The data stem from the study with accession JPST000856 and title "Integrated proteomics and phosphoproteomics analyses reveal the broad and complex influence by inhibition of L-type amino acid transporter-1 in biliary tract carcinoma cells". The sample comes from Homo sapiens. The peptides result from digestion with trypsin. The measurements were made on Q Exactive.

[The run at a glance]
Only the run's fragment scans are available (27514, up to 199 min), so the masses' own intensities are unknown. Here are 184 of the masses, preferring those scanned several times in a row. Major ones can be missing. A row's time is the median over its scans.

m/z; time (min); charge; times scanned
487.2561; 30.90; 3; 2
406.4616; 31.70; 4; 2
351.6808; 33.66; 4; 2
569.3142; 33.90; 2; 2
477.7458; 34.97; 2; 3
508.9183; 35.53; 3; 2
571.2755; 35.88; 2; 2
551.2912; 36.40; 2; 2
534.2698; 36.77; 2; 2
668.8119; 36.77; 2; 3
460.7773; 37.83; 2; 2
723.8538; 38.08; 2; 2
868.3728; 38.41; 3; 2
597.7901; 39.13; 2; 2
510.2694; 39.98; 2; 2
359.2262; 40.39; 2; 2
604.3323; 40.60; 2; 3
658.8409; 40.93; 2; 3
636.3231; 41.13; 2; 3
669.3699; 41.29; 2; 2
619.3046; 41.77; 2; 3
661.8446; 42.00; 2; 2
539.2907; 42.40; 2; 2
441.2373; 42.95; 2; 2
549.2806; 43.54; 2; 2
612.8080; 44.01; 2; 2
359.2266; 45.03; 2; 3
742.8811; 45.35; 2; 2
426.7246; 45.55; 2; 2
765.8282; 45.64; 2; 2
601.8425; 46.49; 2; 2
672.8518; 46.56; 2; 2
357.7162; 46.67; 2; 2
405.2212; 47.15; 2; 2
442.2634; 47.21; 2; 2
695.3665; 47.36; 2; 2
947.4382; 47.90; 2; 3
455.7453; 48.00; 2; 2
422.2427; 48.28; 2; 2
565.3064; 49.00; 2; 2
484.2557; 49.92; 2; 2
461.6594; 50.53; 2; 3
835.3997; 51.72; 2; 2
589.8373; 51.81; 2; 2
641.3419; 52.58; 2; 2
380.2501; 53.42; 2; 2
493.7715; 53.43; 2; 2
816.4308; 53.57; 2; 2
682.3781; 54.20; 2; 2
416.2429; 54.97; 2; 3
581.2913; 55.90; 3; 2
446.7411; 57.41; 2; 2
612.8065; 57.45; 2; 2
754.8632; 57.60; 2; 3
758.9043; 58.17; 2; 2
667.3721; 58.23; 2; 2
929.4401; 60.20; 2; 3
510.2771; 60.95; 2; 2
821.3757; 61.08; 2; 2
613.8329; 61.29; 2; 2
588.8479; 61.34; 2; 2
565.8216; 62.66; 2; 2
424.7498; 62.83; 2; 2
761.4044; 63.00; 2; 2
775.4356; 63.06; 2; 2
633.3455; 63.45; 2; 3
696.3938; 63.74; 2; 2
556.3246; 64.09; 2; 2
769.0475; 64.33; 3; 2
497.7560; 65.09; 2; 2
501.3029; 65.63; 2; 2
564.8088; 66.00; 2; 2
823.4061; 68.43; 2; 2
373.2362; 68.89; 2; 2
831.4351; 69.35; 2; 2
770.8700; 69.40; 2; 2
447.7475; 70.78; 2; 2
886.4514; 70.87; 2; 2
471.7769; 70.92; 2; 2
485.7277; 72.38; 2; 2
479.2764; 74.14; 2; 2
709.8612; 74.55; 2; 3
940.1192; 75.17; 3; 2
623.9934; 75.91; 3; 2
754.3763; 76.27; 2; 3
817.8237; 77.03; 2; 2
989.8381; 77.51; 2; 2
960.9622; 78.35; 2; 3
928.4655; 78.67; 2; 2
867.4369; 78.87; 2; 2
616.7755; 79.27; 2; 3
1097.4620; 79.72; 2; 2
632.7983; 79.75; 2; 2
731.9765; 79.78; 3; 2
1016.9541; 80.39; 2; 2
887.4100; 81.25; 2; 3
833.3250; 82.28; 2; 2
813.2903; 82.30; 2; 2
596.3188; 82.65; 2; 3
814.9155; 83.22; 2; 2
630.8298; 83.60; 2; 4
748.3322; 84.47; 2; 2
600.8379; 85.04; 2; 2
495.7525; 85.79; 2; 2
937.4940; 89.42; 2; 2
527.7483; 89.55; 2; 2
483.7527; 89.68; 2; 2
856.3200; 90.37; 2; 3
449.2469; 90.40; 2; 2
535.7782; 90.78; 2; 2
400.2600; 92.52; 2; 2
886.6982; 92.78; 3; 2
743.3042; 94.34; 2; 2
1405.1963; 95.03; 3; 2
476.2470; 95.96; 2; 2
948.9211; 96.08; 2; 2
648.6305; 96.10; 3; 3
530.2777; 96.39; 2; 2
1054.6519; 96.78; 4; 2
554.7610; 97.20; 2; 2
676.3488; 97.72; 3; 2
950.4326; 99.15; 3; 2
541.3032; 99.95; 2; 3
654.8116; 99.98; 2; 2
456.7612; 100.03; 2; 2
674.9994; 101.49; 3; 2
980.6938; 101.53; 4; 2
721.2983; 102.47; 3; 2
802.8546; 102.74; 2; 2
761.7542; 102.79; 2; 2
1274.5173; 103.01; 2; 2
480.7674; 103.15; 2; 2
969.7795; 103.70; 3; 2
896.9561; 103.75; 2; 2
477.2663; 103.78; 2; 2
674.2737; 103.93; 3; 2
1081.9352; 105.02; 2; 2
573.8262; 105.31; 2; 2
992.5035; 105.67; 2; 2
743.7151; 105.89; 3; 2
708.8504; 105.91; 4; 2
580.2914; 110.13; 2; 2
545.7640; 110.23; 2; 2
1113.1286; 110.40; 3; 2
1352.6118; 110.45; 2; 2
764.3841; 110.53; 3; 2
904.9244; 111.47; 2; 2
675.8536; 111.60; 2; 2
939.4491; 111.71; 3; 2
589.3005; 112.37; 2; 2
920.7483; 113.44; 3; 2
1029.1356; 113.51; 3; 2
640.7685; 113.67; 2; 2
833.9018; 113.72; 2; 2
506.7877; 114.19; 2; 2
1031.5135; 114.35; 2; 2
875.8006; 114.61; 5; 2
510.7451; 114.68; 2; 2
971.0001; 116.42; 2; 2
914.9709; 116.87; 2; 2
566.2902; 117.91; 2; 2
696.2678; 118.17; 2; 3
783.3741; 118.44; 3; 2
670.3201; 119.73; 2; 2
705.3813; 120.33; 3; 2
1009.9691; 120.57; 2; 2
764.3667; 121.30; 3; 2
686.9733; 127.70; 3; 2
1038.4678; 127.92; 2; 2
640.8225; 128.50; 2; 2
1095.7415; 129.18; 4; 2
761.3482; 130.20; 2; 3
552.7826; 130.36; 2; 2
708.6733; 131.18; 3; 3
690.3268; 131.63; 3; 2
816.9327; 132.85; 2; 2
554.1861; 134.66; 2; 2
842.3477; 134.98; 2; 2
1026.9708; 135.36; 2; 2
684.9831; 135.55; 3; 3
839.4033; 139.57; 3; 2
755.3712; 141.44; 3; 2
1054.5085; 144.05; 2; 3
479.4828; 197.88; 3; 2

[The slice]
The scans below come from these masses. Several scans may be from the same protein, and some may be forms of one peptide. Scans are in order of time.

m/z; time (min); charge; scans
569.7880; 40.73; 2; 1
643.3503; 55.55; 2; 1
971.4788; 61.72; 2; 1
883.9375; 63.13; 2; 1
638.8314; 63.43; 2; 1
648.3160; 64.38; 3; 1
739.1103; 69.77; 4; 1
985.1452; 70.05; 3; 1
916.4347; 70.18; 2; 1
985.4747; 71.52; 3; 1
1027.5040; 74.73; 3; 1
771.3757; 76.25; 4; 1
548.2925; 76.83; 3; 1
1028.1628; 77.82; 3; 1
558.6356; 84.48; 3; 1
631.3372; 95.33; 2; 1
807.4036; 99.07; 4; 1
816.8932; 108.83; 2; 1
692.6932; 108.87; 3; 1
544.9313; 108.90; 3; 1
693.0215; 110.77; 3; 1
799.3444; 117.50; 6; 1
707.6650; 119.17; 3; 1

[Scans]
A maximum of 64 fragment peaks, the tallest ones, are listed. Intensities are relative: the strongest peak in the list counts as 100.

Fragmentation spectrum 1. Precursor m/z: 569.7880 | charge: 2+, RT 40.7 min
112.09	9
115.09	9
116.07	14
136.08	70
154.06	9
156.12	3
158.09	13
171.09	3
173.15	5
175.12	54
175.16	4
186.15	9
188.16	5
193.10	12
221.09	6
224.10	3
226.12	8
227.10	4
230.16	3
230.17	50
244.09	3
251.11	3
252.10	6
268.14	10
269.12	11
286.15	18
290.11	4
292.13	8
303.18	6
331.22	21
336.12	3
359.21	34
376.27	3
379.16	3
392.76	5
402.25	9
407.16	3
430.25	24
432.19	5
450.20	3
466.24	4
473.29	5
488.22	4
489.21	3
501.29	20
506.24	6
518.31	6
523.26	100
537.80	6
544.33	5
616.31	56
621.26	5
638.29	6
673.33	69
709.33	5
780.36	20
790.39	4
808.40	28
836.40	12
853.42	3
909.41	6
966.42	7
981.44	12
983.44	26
Peak labels:
| m/z | ion |
|---|---|
| 112.09 | immonium R-NH3 |
| 136.08 | immonium Y |
| 158.09 | y1-NH3 |
| 175.12 | y1 |
| 193.10 | int GY-CO |
| 221.09 | int GY |
| 230.17 | tag ion |
| 244.09 | int ADG |
| 286.15 | y2-NH3 |
| 292.13 | int YQ |
| 303.18 | y2 |
| 331.22 | a1 |
| 336.12 | int DGY |
| 359.21 | b1 |
| 402.25 | a2 |
| 407.16 | int ADGY |
| 430.25 | b2 |
| 466.24 | y3 |
| 473.29 | a3 |
| 501.29 | b3 |
| 506.24 | y4-NH3 |
| 523.26 | y4 |
| 616.31 | b4 |
| 621.26 | y5-NH3 |
| 638.29 | y5 |
| 673.33 | b5 |
| 709.33 | y6 |
| 780.36 | y7 |
| 808.40 | a6 |
| 836.40 | b6 |
Proposed sequence: (+229.16)-EAADGYQR, confident, 99%

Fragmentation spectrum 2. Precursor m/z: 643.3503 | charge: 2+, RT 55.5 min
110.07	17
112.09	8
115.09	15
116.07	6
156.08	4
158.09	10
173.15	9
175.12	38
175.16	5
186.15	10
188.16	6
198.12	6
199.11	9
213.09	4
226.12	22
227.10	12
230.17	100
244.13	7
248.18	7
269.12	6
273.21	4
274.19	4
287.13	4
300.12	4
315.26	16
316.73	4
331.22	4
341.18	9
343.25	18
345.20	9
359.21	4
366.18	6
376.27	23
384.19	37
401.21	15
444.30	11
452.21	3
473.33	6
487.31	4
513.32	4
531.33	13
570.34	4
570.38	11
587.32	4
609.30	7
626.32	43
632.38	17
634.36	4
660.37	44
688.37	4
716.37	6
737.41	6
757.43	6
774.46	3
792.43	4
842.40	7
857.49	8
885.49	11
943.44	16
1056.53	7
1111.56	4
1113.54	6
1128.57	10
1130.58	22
Peak labels:
| m/z | ion |
|---|---|
| 112.09 | immonium R-NH3 |
| 158.09 | y1-NH3 |
| 175.12 | y1 |
| 230.17 | tag ion |
| 287.13 | y2-NH3 |
| 315.26 | a1 |
| 343.25 | b1 |
| 384.19 | y3-NH3 |
| 401.21 | y3 |
| 444.30 | b2 |
| 452.21 | int EPQP |
| 513.32 | b3-H2O |
| 531.33 | b3 |
| 609.30 | y5-NH3 |
| 626.32 | y5 |
| 632.38 | a4 |
| 660.37 | b4 |
| 757.43 | b5 |
| 842.40 | y7 |
| 857.49 | a6 |
| 885.49 | b6 |
| 943.44 | y8 |
Proposed sequence: (+229.16)-LTSEPQPQ(+0.98)R, confident, 99%

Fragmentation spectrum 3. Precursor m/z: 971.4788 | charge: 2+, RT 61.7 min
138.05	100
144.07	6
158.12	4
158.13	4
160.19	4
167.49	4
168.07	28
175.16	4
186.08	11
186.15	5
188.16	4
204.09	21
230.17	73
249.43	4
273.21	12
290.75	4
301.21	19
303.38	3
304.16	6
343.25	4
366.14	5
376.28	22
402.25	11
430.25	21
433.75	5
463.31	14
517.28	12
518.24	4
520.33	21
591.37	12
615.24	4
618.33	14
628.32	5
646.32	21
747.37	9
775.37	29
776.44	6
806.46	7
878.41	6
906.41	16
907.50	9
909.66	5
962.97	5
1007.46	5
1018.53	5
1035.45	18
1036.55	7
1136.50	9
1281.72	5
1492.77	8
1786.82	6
Peak labels:
| m/z | ion |
|---|---|
| 230.17 | tag ion |
| 273.21 | a1 |
| 301.21 | b1 |
| 376.28 | y1 |
| 402.25 | a2 |
| 430.25 | b2 |
| 463.31 | y2 |
| 517.28 | b3 |
| 520.33 | y3 |
| 591.37 | y4 |
| 618.33 | a4 |
| 628.32 | b4-H2O |
| 646.32 | b4 |
| 747.37 | a5 |
| 775.37 | b5 |
| 806.46 | y6 |
| 878.41 | a6 |
| 906.41 | b6 |
| 907.50 | y7 |
| 962.97 | prec-NH3++ |
| 1007.46 | a7 |
| 1018.53 | y8-H2O |
| 1035.45 | b7 |
| 1036.55 | y8 |
| 1136.50 | b8 |
Proposed sequence: (+229.16)-AESEEMETSQAGSK(+229.16), confident, 99%

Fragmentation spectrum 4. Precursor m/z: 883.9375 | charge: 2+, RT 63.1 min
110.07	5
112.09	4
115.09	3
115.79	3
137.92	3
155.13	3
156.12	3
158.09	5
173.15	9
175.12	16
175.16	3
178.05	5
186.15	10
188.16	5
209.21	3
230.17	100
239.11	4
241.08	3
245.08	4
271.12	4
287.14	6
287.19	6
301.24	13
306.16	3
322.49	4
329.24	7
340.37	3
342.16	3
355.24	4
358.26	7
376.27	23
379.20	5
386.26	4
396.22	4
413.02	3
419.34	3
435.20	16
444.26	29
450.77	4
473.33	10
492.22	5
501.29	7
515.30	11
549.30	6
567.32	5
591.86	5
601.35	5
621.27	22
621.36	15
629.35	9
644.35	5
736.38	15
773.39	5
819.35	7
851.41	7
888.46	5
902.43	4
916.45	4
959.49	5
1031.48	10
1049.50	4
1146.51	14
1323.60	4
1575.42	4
Peak labels:
| m/z | ion |
|---|---|
| 230.17 | tag ion |
| 287.14 | int GQT |
| 301.24 | a1 |
| 329.24 | b1 |
| 358.26 | y1-H2O |
| 376.27 | y1 |
| 444.26 | b2 |
| 501.29 | b3 |
| 601.35 | a4 |
| 621.36 | y3 |
| 629.35 | b4 |
| 736.38 | y4 |
| 851.41 | y5 |
| 888.46 | a7 |
| 916.45 | b7 |
| 1031.48 | b8 |
| 1146.51 | b9 |
| 1323.60 | y10 |
Proposed sequence: (+229.16)-VDGQTGEN(+0.98)DMNK(+229.16), confident, 99%

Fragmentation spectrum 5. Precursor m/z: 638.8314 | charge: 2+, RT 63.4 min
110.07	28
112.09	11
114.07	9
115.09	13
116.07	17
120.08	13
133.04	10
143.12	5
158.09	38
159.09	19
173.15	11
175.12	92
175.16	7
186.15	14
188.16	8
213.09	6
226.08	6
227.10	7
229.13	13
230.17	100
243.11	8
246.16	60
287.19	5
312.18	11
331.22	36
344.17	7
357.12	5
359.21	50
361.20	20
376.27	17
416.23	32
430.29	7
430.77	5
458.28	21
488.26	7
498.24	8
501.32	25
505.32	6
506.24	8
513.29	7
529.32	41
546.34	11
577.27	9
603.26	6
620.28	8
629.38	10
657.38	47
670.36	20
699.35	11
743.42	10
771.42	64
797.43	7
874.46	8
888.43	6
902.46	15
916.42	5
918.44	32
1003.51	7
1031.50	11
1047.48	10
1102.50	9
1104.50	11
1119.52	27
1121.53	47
Peak labels:
| m/z | ion |
|---|---|
| 112.09 | immonium R-NH3 |
| 158.09 | y1-NH3 |
| 175.12 | y1 |
| 229.13 | y2-NH3 |
| 230.17 | tag ion |
| 243.11 | int QN |
| 246.16 | y2 |
| 331.22 | a1 |
| 359.21 | b1 |
| 416.23 | b2 |
| 501.32 | a3 |
| 506.24 | y4 |
| 529.32 | b3 |
| 603.26 | y5-NH3 |
| 620.28 | y5 |
| 629.38 | a4 |
| 657.38 | b4 |
| 743.42 | a5 |
| 771.42 | b5 |
| 874.46 | a6 |
| 902.46 | b6 |
| 918.44 | y8 |
| 1003.51 | a7 |
| 1031.50 | b7 |
Proposed sequence: (+229.16)-EGLQNMEAR, confident, 99%

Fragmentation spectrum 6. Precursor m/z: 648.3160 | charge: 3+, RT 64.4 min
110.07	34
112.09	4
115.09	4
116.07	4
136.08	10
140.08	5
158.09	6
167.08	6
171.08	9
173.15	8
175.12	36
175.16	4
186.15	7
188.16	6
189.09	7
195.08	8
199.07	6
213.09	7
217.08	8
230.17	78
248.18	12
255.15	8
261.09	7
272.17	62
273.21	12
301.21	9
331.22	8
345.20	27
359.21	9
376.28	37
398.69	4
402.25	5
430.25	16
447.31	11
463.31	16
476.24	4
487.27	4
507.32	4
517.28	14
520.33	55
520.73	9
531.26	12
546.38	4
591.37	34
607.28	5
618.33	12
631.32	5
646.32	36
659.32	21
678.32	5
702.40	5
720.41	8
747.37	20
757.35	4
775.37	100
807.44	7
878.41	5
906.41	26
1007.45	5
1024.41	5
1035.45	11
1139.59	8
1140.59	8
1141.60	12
Against scan 3, this peptide measures about 0.98 Da heavier. The peaks in common include scan 3's b4, b5, b6, b7, y1, y2, y3 and y4. Shifted by that mass: scan 3's y6 to 807.44.
Peak labels:
| m/z | ion |
|---|---|
| 171.08 | int TS-H2O |
| 189.09 | int TS |
| 199.07 | int ES-H2O |
| 217.08 | int ES |
| 230.17 | tag ion |
| 261.09 | int EM |
| 273.21 | a1 |
| 301.21 | b1 |
| 376.28 | y1 |
| 402.25 | a2 |
| 430.25 | b2 |
| 463.31 | y2 |
| 517.28 | b3 |
| 520.33 | y3 |
| 591.37 | y4 |
| 618.33 | a4 |
| 646.32 | b4 |
| 702.40 | y5-H2O |
| 720.41 | y5 |
| 747.37 | a5 |
| 757.35 | y12++ |
| 775.37 | b5 |
| 807.44 | y6 |
| 878.41 | a6 |
| 906.41 | b6 |
| 1007.45 | a7 |
| 1035.45 | b7 |
Proposed sequence: (+229.16)-AESEEMETSQ(+0.98)AGSK(+229.16), confident, 99%

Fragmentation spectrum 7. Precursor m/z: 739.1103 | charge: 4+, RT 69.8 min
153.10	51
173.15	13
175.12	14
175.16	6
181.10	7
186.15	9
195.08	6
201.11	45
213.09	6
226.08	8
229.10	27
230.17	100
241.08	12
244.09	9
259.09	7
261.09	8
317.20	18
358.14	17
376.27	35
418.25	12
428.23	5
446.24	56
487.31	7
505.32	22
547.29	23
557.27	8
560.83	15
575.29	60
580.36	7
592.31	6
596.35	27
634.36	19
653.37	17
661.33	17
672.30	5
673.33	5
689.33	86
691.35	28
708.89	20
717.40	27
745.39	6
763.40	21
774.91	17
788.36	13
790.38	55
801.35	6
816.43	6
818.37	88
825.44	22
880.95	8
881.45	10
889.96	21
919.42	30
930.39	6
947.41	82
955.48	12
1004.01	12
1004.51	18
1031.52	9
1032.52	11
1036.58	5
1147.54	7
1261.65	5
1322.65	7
Peak labels:
| m/z | ion |
|---|---|
| 201.11 | int PM-CO |
| 226.08 | int EN-H2O |
| 229.10 | int PM |
| 230.17 | tag ion |
| 241.08 | int EE-H2O |
| 244.09 | int EN |
| 259.09 | int EE |
| 261.09 | int ME |
| 317.20 | b1 |
| 358.14 | int EPM |
| 376.27 | y1 |
| 418.25 | a2 |
| 428.23 | b2-H2O |
| 446.24 | b2 |
| 487.31 | y2-H2O |
| 505.32 | y2 |
| 547.29 | a3 |
| 557.27 | b3-H2O |
| 560.83 | y5++ |
| 575.29 | b3 |
| 596.35 | y6++ |
| 634.36 | y3 |
| 653.37 | y7++ |
| 661.33 | a4 |
| 672.30 | b4-NH3 |
| 689.33 | b4 |
| 708.89 | y8-NH3++ |
| 717.40 | y8++ |
| 745.39 | y4-H2O |
| 763.40 | y4 |
| 774.91 | y9++ |
| 790.38 | a5 |
| 801.35 | b5-NH3 |
| 816.43 | y10-H2O++ |
| 818.37 | b5 |
| 825.44 | y10++ |
| 880.95 | y11-H2O++ |
| 881.45 | y11-NH3++ |
| 889.96 | y11++ |
| 919.42 | a6 |
| 930.39 | b6-NH3 |
| 947.41 | b6 |
| 955.48 | y12++ |
| 1004.01 | y13++ |
| 1004.51 | y13++ 13C |
Proposed sequence: (+229.16)-SEENEEPMETDQNAK(+229.16)EEEK(+229.16), confident, 99%

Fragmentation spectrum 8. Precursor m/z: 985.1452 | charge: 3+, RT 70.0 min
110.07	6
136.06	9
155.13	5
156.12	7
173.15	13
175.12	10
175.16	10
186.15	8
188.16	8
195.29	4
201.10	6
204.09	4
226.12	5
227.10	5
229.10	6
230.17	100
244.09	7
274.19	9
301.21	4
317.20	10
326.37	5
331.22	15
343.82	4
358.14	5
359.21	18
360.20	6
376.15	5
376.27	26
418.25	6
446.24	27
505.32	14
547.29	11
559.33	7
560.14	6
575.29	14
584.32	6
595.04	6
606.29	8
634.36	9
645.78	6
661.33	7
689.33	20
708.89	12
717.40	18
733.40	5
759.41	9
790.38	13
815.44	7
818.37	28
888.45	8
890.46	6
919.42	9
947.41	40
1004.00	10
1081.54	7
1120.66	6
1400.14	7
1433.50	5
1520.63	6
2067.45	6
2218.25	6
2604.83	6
The same neutral mass as scan 7, in a different charge state and at about the same time. The peaks in common include scan 7's b4, b5, b6, y1, y2, y3, y8++ and y13++.
Peak labels:
| m/z | ion |
|---|---|
| 230.17 | tag ion |
| 317.20 | b1 |
| 358.14 | int EPM |
| 376.27 | y1 |
| 418.25 | a2 |
| 446.24 | b2 |
| 505.32 | y2 |
| 547.29 | a3 |
| 575.29 | b3 |
| 634.36 | y3 |
| 661.33 | a4 |
| 689.33 | b4 |
| 708.89 | y8-NH3++ |
| 717.40 | y8++ |
| 790.38 | a5 |
| 818.37 | b5 |
| 919.42 | a6 |
| 947.41 | b6 |
| 1004.00 | y13++ |
| 1120.66 | y5 |
| 1520.63 | b11 |
Proposed sequence: (+229.16)-SEENEEPMETDQNAK(+229.16)EEEK(+229.16), confident, 99%

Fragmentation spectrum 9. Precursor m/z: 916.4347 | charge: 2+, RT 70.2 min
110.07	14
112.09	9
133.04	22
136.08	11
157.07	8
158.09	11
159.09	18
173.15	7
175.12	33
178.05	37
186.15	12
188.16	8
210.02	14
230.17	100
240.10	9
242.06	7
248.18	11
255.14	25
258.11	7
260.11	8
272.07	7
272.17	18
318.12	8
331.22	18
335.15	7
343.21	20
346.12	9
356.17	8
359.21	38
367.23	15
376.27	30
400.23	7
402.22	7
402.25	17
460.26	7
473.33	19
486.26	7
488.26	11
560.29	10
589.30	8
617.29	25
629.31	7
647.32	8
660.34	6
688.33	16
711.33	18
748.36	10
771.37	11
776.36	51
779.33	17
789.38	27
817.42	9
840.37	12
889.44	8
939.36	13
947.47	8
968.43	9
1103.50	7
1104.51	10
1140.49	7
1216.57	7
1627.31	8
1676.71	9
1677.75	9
Peak labels:
| m/z | ion |
|---|---|
| 112.09 | immonium R-NH3 |
| 158.09 | y1-NH3 |
| 159.09 | immonium W |
| 175.12 | y1 |
| 230.17 | tag ion |
| 255.14 | y2-NH3 |
| 272.17 | y2 |
| 331.22 | a1 |
| 343.21 | y3 |
| 359.21 | b1 |
| 460.26 | a2 |
| 488.26 | b2 |
| 589.30 | a3 |
| 617.29 | b3 |
| 660.34 | a4 |
| 688.33 | b4 |
| 771.37 | b5-H2O |
| 789.38 | b5 |
Proposed sequence: (+229.16)-EEEATWQEQEAPR, confident, 99%

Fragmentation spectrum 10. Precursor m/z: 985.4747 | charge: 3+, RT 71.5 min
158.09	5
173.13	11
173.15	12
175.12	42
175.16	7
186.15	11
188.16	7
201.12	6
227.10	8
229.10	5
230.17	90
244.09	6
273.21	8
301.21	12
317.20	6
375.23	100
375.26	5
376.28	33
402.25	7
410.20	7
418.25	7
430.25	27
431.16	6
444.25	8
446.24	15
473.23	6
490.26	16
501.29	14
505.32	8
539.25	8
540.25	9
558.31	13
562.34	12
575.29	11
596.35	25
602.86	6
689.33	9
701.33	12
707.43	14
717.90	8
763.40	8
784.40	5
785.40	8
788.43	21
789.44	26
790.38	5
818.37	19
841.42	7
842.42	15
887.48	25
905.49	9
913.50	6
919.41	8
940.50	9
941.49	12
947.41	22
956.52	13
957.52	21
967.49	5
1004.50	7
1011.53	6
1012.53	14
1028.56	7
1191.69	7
Against scan 8, this peptide measures about 0.99 Da heavier. Recurring here: that scan's b1, b2, b3, b4, b5, b6, y1 and y2. Moved by the same mass, divided by the ion's charge: scan 8's y8++ to 717.90, y13++ to 1004.50.
Peak labels:
| m/z | ion |
|---|---|
| 230.17 | tag ion |
| 317.20 | b1 |
| 376.28 | y1 |
| 418.25 | a2 |
| 446.24 | b2 |
| 505.32 | y2 |
| 575.29 | b3 |
| 596.35 | y6++ |
| 689.33 | b4 |
| 717.90 | y8++ |
| 763.40 | y4 |
| 790.38 | a5 |
| 818.37 | b5 |
| 919.41 | a6 |
| 947.41 | b6 |
| 1004.50 | y13++ |
| 1191.69 | y6 |
Proposed sequence: (+229.16)-SEENEEPMETDQN(+0.98)AK(+229.16)EEEK(+229.16), likely, 80% or (+229.16)-SEENEEPMETDQ(+0.98)NAK(+229.16)EEEK(+229.16), unlikely, 15%
The fragments leave the site open.

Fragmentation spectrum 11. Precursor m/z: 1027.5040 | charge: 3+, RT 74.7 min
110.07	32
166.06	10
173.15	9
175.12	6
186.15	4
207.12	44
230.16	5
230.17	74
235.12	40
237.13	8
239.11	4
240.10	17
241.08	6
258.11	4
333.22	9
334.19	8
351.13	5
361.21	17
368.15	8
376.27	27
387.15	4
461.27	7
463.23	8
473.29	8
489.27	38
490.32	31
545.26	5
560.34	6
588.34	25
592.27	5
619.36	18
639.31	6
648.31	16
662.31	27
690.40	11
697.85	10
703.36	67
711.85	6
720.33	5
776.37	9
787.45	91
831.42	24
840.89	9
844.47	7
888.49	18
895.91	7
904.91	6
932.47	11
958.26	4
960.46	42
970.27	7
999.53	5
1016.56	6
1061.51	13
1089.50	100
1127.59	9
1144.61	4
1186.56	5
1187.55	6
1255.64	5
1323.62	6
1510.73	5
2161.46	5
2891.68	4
Peak labels:
| m/z | ion |
|---|---|
| 110.07 | immonium H |
| 207.12 | int PH-CO |
| 230.17 | tag ion |
| 235.12 | int PH |
| 237.13 | int HV |
| 240.10 | int QE-H2O |
| 258.11 | int QE |
| 333.22 | a1 |
| 334.19 | int PHV |
| 361.21 | b1 |
| 376.27 | y1 |
| 387.15 | int QEE |
| 461.27 | a2 |
| 463.23 | int EPHV |
| 473.29 | y2-NH3 |
| 489.27 | b2 |
| 490.32 | y2 |
| 560.34 | a3 |
| 588.34 | b3 |
| 592.27 | int PHVEE |
| 619.36 | y3 |
| 662.31 | b9++ |
| 690.40 | y4 |
| 703.36 | b4 |
| 711.85 | b10++ |
| 720.33 | int PHVEEQ |
| 776.37 | b11++ |
| 787.45 | y5 |
| 831.42 | b5 |
| 840.89 | b12++ |
| 888.49 | y6 |
| 895.91 | b13-H2O++ |
| 904.91 | b13++ |
| 932.47 | a6 |
| 960.46 | b6 |
| 999.53 | y7-NH3 |
| 1016.56 | y7 |
| 1061.51 | a7 |
| 1089.50 | b7 |
| 1127.59 | y8-NH3 |
| 1144.61 | y8 |
| 1186.56 | b8 |
| 1187.55 | b8 13C |
| 1255.64 | y9-NH3 |
| 1323.62 | b9 |
Proposed sequence: (+229.16)-MQVDQEEPHVEEQQQQTPAENK(+229.16), confident, 99%

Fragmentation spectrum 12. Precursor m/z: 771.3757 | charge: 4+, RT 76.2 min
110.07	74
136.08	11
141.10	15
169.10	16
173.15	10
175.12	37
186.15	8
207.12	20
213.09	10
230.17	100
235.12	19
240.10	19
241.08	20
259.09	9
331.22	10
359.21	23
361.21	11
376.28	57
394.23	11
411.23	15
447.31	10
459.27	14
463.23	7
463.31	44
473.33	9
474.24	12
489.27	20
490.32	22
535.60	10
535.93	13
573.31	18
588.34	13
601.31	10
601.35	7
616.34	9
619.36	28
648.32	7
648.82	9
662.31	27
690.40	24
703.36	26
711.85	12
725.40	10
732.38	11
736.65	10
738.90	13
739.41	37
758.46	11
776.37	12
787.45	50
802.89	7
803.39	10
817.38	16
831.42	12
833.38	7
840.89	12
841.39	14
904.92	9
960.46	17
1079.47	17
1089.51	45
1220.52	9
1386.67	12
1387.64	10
Peak labels:
| m/z | ion |
|---|---|
| 110.07 | immonium H |
| 141.10 | int PA-CO |
| 169.10 | int PA |
| 207.12 | int PH-CO |
| 230.17 | tag ion |
| 235.12 | int PH |
| 241.08 | int EE-H2O |
| 259.09 | int EE |
| 361.21 | b1 |
| 376.28 | y1 |
| 394.23 | y5++ |
| 463.23 | int EPHV |
| 489.27 | b2 |
| 490.32 | y2 |
| 573.31 | y8++ |
| 588.34 | b3 |
| 601.35 | y3-H2O |
| 619.36 | y3 |
| 662.31 | b9++ |
| 690.40 | y4 |
| 703.36 | b4 |
| 711.85 | b10++ |
| 776.37 | b11++ |
| 787.45 | y5 |
| 831.42 | b5 |
| 840.89 | b12++ |
| 841.39 | b12++ 13C |
| 904.92 | b13++ |
| 960.46 | b6 |
| 1089.51 | b7 |
Proposed sequence: (+229.16)-MQVDQEEPHVEEQQQ(+0.98)QTPAENK(+229.16) via the M+1 peak, possible, 45% or (+229.16)-MQVDQEEPHVEEQQ(+0.98)QQTPAENK(+229.16) via the M+1 peak, possible, 40%

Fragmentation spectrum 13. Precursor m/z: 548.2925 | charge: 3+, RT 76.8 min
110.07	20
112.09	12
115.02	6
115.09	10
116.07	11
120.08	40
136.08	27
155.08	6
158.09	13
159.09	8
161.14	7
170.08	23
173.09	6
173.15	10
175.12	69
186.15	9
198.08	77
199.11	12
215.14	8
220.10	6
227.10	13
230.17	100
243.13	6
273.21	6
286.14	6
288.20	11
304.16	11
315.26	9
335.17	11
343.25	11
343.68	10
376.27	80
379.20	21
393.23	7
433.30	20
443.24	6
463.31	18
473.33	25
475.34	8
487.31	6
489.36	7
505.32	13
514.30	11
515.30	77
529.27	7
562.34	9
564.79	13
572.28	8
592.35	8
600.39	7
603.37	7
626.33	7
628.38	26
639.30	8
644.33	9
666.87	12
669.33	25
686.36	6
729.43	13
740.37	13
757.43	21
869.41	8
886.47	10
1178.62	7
Peak labels:
| m/z | ion |
|---|---|
| 112.09 | immonium R-NH3 |
| 158.09 | y1-NH3 |
| 175.12 | y1 |
| 230.17 | tag ion |
| 286.14 | int GDL |
| 304.16 | y2 |
| 315.26 | a1 |
| 335.17 | y5-NH3++ |
| 343.25 | b1 |
| 343.68 | y5++ |
| 379.20 | y6++ |
| 443.24 | y3-NH3 |
| 487.31 | a3 |
| 515.30 | b3 |
| 564.79 | y9++ |
| 572.28 | y4-NH3 |
| 600.39 | a4 |
| 628.38 | b4 |
| 669.33 | y5-NH3 |
| 686.36 | y5 |
| 729.43 | a5 |
| 740.37 | y6-NH3 |
| 757.43 | b5 |
| 869.41 | y7-NH3 |
| 886.47 | b6 |
Proposed sequence: (+229.16)-LGDLEEAPERER, confident, 99%

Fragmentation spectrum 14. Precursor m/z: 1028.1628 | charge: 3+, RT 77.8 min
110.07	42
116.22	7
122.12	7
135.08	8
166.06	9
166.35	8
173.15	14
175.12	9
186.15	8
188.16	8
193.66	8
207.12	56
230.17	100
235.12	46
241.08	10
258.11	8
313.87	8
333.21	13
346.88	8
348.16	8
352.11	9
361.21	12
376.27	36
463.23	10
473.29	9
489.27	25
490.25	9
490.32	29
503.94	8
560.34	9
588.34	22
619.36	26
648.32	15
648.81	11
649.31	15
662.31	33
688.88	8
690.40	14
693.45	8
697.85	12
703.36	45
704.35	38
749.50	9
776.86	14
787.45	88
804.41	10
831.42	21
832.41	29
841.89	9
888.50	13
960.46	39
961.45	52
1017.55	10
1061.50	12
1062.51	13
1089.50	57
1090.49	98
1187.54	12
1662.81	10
Peak labels:
| m/z | ion |
|---|---|
| 110.07 | immonium H |
| 207.12 | int PH-CO |
| 230.17 | tag ion |
| 235.12 | int PH |
| 258.11 | int EQ |
| 333.21 | a1 |
| 361.21 | b1 |
| 376.27 | y1 |
| 463.23 | int EPHV |
| 473.29 | y2-NH3 |
| 489.27 | b2 |
| 490.32 | y2 |
| 560.34 | a3 |
| 588.34 | b3 |
| 619.36 | y3 |
| 690.40 | y4 |
| 703.36 | b4 |
| 776.86 | b11++ |
| 787.45 | y5 |
| 804.41 | a5 |
| 832.41 | b5 |
| 888.50 | y6 |
| 961.45 | b6 |
| 1017.55 | y7 |
| 1090.49 | b7 |
| 1187.54 | b8 |
Proposed sequence: (+229.16)-MQVDQ(+0.98)EEPHVEEQQQQ(+0.98)TPAENK(+229.16), unlikely, 35% or (+229.16)-MQVDQEEPHVEEQQQQ(+0.98)TPAENK(+229.16) via the M+1 peak, unlikely, 15% or (+229.16)-MQVDQEEPHVEEQ(+0.98)QQQ(+0.98)TPAENK(+229.16), unlikely, 5% or (+229.16)-MQVDQEEPHVEEQQ(+0.98)QQ(+0.98)TPAENK(+229.16), unlikely, 5%

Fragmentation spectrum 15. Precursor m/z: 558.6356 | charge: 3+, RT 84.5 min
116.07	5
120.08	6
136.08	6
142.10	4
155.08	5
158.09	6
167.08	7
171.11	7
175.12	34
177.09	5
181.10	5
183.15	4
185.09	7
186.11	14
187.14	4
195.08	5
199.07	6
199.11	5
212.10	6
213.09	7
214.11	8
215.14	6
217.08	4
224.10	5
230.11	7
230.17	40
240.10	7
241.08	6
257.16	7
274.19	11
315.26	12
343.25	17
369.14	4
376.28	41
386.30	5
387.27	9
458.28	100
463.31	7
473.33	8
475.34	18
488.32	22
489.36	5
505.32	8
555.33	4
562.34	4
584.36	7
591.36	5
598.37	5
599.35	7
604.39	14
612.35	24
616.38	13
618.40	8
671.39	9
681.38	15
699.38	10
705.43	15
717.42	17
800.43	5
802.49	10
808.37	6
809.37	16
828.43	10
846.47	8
Peak labels:
| m/z | ion |
|---|---|
| 155.08 | int PG |
| 158.09 | y1-NH3 |
| 175.12 | y1 |
| 185.09 | int DP-CO |
| 187.14 | int TL-CO |
| 199.07 | int SE-H2O |
| 212.10 | int TQ-H2O |
| 213.09 | int DP |
| 215.14 | int TL |
| 217.08 | int SE |
| 230.11 | int TQ |
| 230.17 | tag ion |
| 257.16 | y2-NH3 |
| 274.19 | y2 |
| 315.26 | a1 |
| 343.25 | b1 |
| 387.27 | y3 |
| 458.28 | b2 |
| 488.32 | y4 |
| 555.33 | b3 |
| 584.36 | a4 |
| 598.37 | y5-H2O |
| 599.35 | y5-NH3 |
| 612.35 | b4 |
| 616.38 | y5 |
| 671.39 | a5 |
| 681.38 | b5-H2O |
| 699.38 | b5 |
| 717.42 | y6 |
| 800.43 | a6 |
| 828.43 | b6 |
| 846.47 | y7 |
Proposed sequence: (+229.16)-LDPGSEETQTLVR, confident, 99%

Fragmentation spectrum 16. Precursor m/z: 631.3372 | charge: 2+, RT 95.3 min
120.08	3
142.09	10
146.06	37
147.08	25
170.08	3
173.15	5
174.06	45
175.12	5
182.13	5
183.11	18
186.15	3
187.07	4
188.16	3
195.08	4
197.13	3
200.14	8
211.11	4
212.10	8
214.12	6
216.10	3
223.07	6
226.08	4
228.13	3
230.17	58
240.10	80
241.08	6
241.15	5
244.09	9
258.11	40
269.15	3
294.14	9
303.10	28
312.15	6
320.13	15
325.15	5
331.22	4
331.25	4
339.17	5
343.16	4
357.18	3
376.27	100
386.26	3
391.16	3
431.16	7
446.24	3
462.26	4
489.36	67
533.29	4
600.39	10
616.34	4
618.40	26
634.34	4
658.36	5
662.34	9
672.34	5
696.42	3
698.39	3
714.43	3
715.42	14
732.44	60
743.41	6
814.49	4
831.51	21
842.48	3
Peak labels:
| m/z | ion |
|---|---|
| 146.06 | a1 |
| 174.06 | b1 |
| 200.14 | int QV-CO |
| 214.12 | int VN |
| 216.10 | int NE-CO |
| 226.08 | int NE-H2O |
| 228.13 | int QV |
| 230.17 | tag ion |
| 240.10 | int EQ-H2O |
| 244.09 | int NE |
| 258.11 | int EQ |
| 303.10 | b2 |
| 325.15 | int VNE-H2O |
| 339.17 | int EQV-H2O |
| 343.16 | int VNE |
| 357.18 | int EQV |
| 376.27 | y1 |
| 431.16 | b3 |
| 489.36 | y2 |
| 600.39 | y3-H2O |
| 618.40 | y3 |
| 714.43 | y4-H2O |
| 715.42 | y4-NH3 |
| 732.44 | y4 |
| 814.49 | y5-NH3 |
| 831.51 | y5 |
Proposed sequence: (+42.01)-MEQVNELK(+229.16), confident, 99%

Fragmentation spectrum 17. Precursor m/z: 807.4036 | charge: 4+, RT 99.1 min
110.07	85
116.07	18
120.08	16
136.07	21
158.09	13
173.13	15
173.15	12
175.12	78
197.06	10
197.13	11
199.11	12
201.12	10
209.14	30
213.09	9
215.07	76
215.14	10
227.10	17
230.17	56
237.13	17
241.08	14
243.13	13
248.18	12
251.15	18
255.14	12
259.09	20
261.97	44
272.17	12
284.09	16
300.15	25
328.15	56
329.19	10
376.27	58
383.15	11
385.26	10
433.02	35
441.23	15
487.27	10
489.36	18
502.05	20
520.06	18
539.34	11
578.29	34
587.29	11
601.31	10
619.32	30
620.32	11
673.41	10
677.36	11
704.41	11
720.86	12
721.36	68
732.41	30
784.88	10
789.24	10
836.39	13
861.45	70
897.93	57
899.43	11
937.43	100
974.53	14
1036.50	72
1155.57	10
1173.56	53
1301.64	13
Peak labels:
| m/z | ion |
|---|---|
| 158.09 | y1-NH3 |
| 175.12 | y1 |
| 230.17 | tag ion |
| 255.14 | y2-NH3 |
| 272.17 | y2 |
| 328.15 | int PET |
| 385.26 | y3 |
| 601.31 | b4-H2O |
| 619.32 | b4 |
| 704.41 | a5 |
| 720.86 | y12++ |
| 732.41 | b5 |
| 784.88 | y13++ |
| 861.45 | b6 |
| 897.93 | y15++ |
| 974.53 | b7 |
| 1155.57 | b19-NH3++ |
| 1301.64 | b10-H2O |
Proposed sequence: (+229.16)-NTSSLELEESLPEQPETGRQEEELPR, probable, 90%

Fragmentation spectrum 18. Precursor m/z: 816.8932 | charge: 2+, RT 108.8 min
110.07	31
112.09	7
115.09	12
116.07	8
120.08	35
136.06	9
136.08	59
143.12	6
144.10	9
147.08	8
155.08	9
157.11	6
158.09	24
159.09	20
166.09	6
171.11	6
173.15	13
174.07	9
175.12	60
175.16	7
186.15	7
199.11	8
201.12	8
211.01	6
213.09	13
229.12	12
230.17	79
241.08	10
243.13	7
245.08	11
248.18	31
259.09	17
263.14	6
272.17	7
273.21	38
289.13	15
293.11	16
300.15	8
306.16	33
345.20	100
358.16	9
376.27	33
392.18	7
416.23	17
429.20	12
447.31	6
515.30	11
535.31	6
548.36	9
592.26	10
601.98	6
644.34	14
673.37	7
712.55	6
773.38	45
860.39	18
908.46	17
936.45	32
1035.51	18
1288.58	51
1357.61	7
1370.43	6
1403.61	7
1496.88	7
Peak labels:
| m/z | ion |
|---|---|
| 112.09 | immonium R-NH3 |
| 136.08 | immonium Y |
| 143.12 | int AV-CO |
| 157.11 | y1-H2O |
| 158.09 | y1-NH3 |
| 171.11 | int AV |
| 175.12 | y1 |
| 201.12 | int VE-CO |
| 229.12 | int VE |
| 230.17 | tag ion |
| 241.08 | int EE-H2O |
| 259.09 | int EE |
| 263.14 | int YV |
| 289.13 | y2-NH3 |
| 293.11 | int EY |
| 300.15 | int AVE |
| 306.16 | y2 |
| 345.20 | b1 |
| 358.16 | int VEE |
| 392.18 | int EYV |
| 416.23 | b2 |
| 429.20 | int AVEE |
| 515.30 | b3 |
| 644.34 | b4 |
| 773.38 | b5 |
| 860.39 | y6 |
| 908.46 | a6 |
| 936.45 | b6 |
| 1035.51 | b7 |
| 1288.58 | y10 |
Proposed sequence: (+229.16)-N(+0.98)AVEEYVYEMR, confident, 99%

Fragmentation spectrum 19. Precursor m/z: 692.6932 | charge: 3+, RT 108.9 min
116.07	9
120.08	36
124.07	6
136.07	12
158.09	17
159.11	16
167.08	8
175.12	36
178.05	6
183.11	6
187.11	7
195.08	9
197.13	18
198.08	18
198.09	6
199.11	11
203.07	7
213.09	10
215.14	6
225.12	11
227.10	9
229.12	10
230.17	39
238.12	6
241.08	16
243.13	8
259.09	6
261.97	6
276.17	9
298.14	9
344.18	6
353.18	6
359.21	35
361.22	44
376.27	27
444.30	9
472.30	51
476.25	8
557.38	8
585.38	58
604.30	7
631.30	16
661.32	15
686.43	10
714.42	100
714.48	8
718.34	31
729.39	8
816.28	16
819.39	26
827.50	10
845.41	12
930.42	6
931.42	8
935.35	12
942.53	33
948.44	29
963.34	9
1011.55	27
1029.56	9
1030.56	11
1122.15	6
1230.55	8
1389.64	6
Peak labels:
| m/z | ion |
|---|---|
| 158.09 | y1-NH3 |
| 159.11 | int SV-CO |
| 175.12 | y1 |
| 187.11 | int SV |
| 203.07 | int DS |
| 215.14 | int LE-CO |
| 225.12 | int LE-H2O |
| 229.12 | int LD |
| 230.17 | tag ion |
| 243.13 | int LE |
| 359.21 | b1 |
| 361.22 | y3 |
| 444.30 | a2 |
| 472.30 | b2 |
| 476.25 | y4 |
| 557.38 | a3 |
| 585.38 | b3 |
| 604.30 | y5 |
| 661.32 | y6 |
| 686.43 | a4 |
| 714.42 | b4 |
| 718.34 | y7 |
| 819.39 | y8 |
| 827.50 | b5 |
| 930.42 | y9-H2O |
| 942.53 | b6 |
| 948.44 | y9 |
| 1011.55 | b7-H2O |
| 1029.56 | b7 |
| 1030.56 | b7 13C |
Proposed sequence: (+229.16)-ELLELDSVETGGQDSVR, confident, 99%

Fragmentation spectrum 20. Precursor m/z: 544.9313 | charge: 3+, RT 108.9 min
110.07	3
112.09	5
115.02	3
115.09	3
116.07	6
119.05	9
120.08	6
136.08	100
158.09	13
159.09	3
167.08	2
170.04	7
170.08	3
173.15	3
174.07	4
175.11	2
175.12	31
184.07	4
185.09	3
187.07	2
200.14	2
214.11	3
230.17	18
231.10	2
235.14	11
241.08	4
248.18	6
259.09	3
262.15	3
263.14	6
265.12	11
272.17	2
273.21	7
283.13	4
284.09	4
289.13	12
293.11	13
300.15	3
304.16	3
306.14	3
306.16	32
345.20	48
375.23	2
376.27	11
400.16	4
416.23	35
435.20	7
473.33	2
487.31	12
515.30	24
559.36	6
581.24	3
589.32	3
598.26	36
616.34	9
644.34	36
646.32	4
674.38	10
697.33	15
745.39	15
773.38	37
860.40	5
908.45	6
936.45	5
Same neutral mass as scan 18, in a different charge state and at about the same time. Recurring here: scan 18's b2, b3, b4, b5, b6, y1, y2 and y6.
Peak labels:
| m/z | ion |
|---|---|
| 112.09 | immonium R-NH3 |
| 136.08 | immonium Y |
| 158.09 | y1-NH3 |
| 175.12 | y1 |
| 230.17 | tag ion |
| 231.10 | int EE-CO |
| 235.14 | int YV-CO |
| 241.08 | int EE-H2O |
| 259.09 | int EE |
| 263.14 | int YV |
| 265.12 | int EY-CO |
| 289.13 | y2-NH3 |
| 293.11 | int EY |
| 300.15 | int AVE |
| 306.16 | y2 |
| 345.20 | b1 |
| 416.23 | b2 |
| 435.20 | y3 |
| 487.31 | a3 |
| 515.30 | b3 |
| 581.24 | y4-NH3 |
| 598.26 | y4 |
| 644.34 | b4 |
| 697.33 | y5 |
| 745.39 | a5 |
| 773.38 | b5 |
| 860.40 | y6 |
| 908.45 | a6 |
| 936.45 | b6 |
Proposed sequence: (+229.16)-N(+0.98)AVEEYVYEMR, confident, 99%

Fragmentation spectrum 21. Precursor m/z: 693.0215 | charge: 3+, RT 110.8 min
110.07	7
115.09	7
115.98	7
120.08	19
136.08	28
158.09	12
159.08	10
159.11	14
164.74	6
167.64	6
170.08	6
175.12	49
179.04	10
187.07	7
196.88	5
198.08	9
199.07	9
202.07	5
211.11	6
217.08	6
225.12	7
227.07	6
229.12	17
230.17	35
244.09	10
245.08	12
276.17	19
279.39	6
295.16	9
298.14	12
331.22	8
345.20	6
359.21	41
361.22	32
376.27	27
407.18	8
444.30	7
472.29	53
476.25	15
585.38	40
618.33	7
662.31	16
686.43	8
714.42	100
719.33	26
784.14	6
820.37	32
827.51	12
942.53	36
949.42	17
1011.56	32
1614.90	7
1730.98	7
Against scan 19, the neutral mass is about 0.98 Da heavier. Shared peaks include that scan's b2, b3, b4, b5, b6, y1, y3 and y4. Moved by the same mass: scan 19's y6 to 662.31, y7 to 719.33, y8 to 820.37, y9 to 949.42.
Peak labels:
| m/z | ion |
|---|---|
| 158.09 | y1-NH3 |
| 159.08 | int TG |
| 175.12 | y1 |
| 187.07 | int GQ(+0.98) |
| 217.08 | int Q(+0.98)D-CO |
| 229.12 | int LD |
| 230.17 | tag ion |
| 244.09 | int GGQ(+0.98) |
| 245.08 | int Q(+0.98)D |
| 331.22 | a1 |
| 359.21 | b1 |
| 361.22 | y3 |
| 444.30 | a2 |
| 472.29 | b2 |
| 476.25 | y4 |
| 585.38 | b3 |
| 662.31 | y6 |
| 686.43 | a4 |
| 714.42 | b4 |
| 719.33 | y7 |
| 820.37 | y8 |
| 827.51 | b5 |
| 942.53 | b6 |
| 949.42 | y9 |
| 1011.56 | b7-H2O |
Proposed sequence: (+229.16)-ELLELDSVETGGQ(+0.98)DSVR, confident, 98%

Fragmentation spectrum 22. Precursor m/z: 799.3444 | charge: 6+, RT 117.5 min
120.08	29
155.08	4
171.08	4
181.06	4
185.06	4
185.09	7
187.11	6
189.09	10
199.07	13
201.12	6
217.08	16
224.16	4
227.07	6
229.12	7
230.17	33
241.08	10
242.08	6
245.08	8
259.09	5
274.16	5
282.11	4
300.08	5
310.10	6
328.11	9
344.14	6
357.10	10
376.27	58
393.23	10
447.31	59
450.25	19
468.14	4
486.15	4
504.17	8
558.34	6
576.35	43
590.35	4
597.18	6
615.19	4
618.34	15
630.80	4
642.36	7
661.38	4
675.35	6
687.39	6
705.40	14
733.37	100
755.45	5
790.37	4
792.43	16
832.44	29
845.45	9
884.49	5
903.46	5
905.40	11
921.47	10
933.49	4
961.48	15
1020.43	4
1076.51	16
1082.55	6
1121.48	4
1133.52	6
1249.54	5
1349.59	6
Peak labels: no ion series assigned
Proposed sequence: no peptide assigned

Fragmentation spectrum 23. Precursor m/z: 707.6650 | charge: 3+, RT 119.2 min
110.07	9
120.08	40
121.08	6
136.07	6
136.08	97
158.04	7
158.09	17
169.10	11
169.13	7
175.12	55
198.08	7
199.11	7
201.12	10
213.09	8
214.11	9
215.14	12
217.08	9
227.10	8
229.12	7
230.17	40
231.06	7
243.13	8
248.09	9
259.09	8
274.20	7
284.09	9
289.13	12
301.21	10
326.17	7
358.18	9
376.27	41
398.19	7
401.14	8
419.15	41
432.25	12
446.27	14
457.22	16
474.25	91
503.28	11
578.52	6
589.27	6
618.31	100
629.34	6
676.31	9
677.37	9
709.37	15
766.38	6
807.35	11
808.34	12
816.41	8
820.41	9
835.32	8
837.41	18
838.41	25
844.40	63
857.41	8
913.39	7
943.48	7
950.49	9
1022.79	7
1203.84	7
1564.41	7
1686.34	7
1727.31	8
Peak labels:
| m/z | ion |
|---|---|
| 158.09 | y1-NH3 |
| 175.12 | y1 |
| 229.12 | y4-NH3++ |
| 230.17 | tag ion |
| 289.13 | y2-NH3 |
| 301.21 | b1 |
| 326.17 | int PEV |
| 432.25 | b2 |
| 457.22 | y4-NH3 |
| 474.25 | y4 |
| 503.28 | b3 |
| 589.27 | y5 |
| 618.31 | b4 |
| 676.31 | y6 |
| 807.35 | y7 |
| 808.34 | y7 13C |
| 816.41 | a6 |
| 844.40 | b6 |
| 943.48 | b7 |
Proposed sequence: (+229.16)-AMADPEVQ(+0.98)Q(+0.98)IMSDPAMR, likely, 75% or (+229.16)-AMADPEVQ(+0.98)QIMSDPAMR via the M+1 peak, unlikely, 10% or (+229.16)-AMADPEVQQ(+0.98)IMSDPAMR via the M+1 peak, unlikely, 5%
Either deamidation, or the instrument picked a heavier isotope.

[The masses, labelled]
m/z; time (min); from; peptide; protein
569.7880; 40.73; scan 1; (+229.16)-EAADGYQR; STIP1
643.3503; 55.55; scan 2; (+229.16)-LTSEPQPQ(+0.98)R; RAB14
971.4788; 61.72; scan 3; (+229.16)-AESEEMETSQAGSK(+229.16); HSPA4
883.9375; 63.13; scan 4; (+229.16)-VDGQTGEN(+0.98)DMNK(+229.16); MICAL2
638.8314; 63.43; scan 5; (+229.16)-EGLQNMEAR; STIP1
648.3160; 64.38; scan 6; (+229.16)-AESEEMETSQ(+0.98)AGSK(+229.16); HSPA4
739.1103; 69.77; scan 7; (+229.16)-SEENEEPMETDQNAK(+229.16)EEEK(+229.16); HSPA4
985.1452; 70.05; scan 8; (+229.16)-SEENEEPMETDQNAK(+229.16)EEEK(+229.16); HSPA4
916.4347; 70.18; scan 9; (+229.16)-EEEATWQEQEAPR; MICAL2
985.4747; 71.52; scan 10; (+229.16)-SEENEEPMETDQN(+0.98)AK(+229.16)EEEK(+229.16) (site uncertain); HSPA4
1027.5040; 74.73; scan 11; (+229.16)-MQVDQEEPHVEEQQQQTPAENK(+229.16); HSPA4
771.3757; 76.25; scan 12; (+229.16)-MQVDQEEPHVEEQQQ(+0.98)QTPAENK(+229.16) via the M+1 peak (uncertain); HSPA4
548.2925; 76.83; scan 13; (+229.16)-LGDLEEAPERER; SLC20A1
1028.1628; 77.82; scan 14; (+229.16)-MQVDQ(+0.98)EEPHVEEQQQQ(+0.98)TPAENK(+229.16) (only a guess); HSPA4, if the peptide is right
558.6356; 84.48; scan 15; (+229.16)-LDPGSEETQTLVR; EEF1G
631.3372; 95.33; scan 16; (+42.01)-MEQVNELK(+229.16); STIP1
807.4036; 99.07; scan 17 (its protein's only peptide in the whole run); (+229.16)-NTSSLELEESLPEQPETGRQEEELPR; RAB11FIP1 (rests on one peptide)
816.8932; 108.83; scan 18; (+229.16)-N(+0.98)AVEEYVYEMR; HSPA4
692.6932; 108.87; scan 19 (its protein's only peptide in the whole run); (+229.16)-ELLELDSVETGGQDSVR; BAG4 (rests on one peptide)
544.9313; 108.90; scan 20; (+229.16)-N(+0.98)AVEEYVYEMR; HSPA4
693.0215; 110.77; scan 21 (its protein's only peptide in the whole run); (+229.16)-ELLELDSVETGGQ(+0.98)DSVR; BAG4 (rests on one peptide)
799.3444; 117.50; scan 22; unlabelled; -
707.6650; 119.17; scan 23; (+229.16)-AMADPEVQ(+0.98)Q(+0.98)IMSDPAMR (uncertain); STIP1

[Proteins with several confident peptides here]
- Scans 1, 5, 16 and 23: 4 peptides of Stress-induced-phosphoprotein 1 (STIP1, P31948). These scans cover residues 1-8, 110-118, 463-470 and 489-505 of its 543 residues.
- Scans 3, 6, 7, 8, 10, 11, 12, 18 and 20: 4 peptides of Heat shock 70 kDa protein 4 (HSPA4, P34932). These scans cover residues 503-557 and 619-629 of its 840 residues. Scan 14 may belong here too.
- Scans 4 and 9: 2 peptides of [F-actin]-monooxygenase MICAL2 (MICAL2, O94851). These scans cover residues 666-677 and 1077-1089 of its 1957 residues.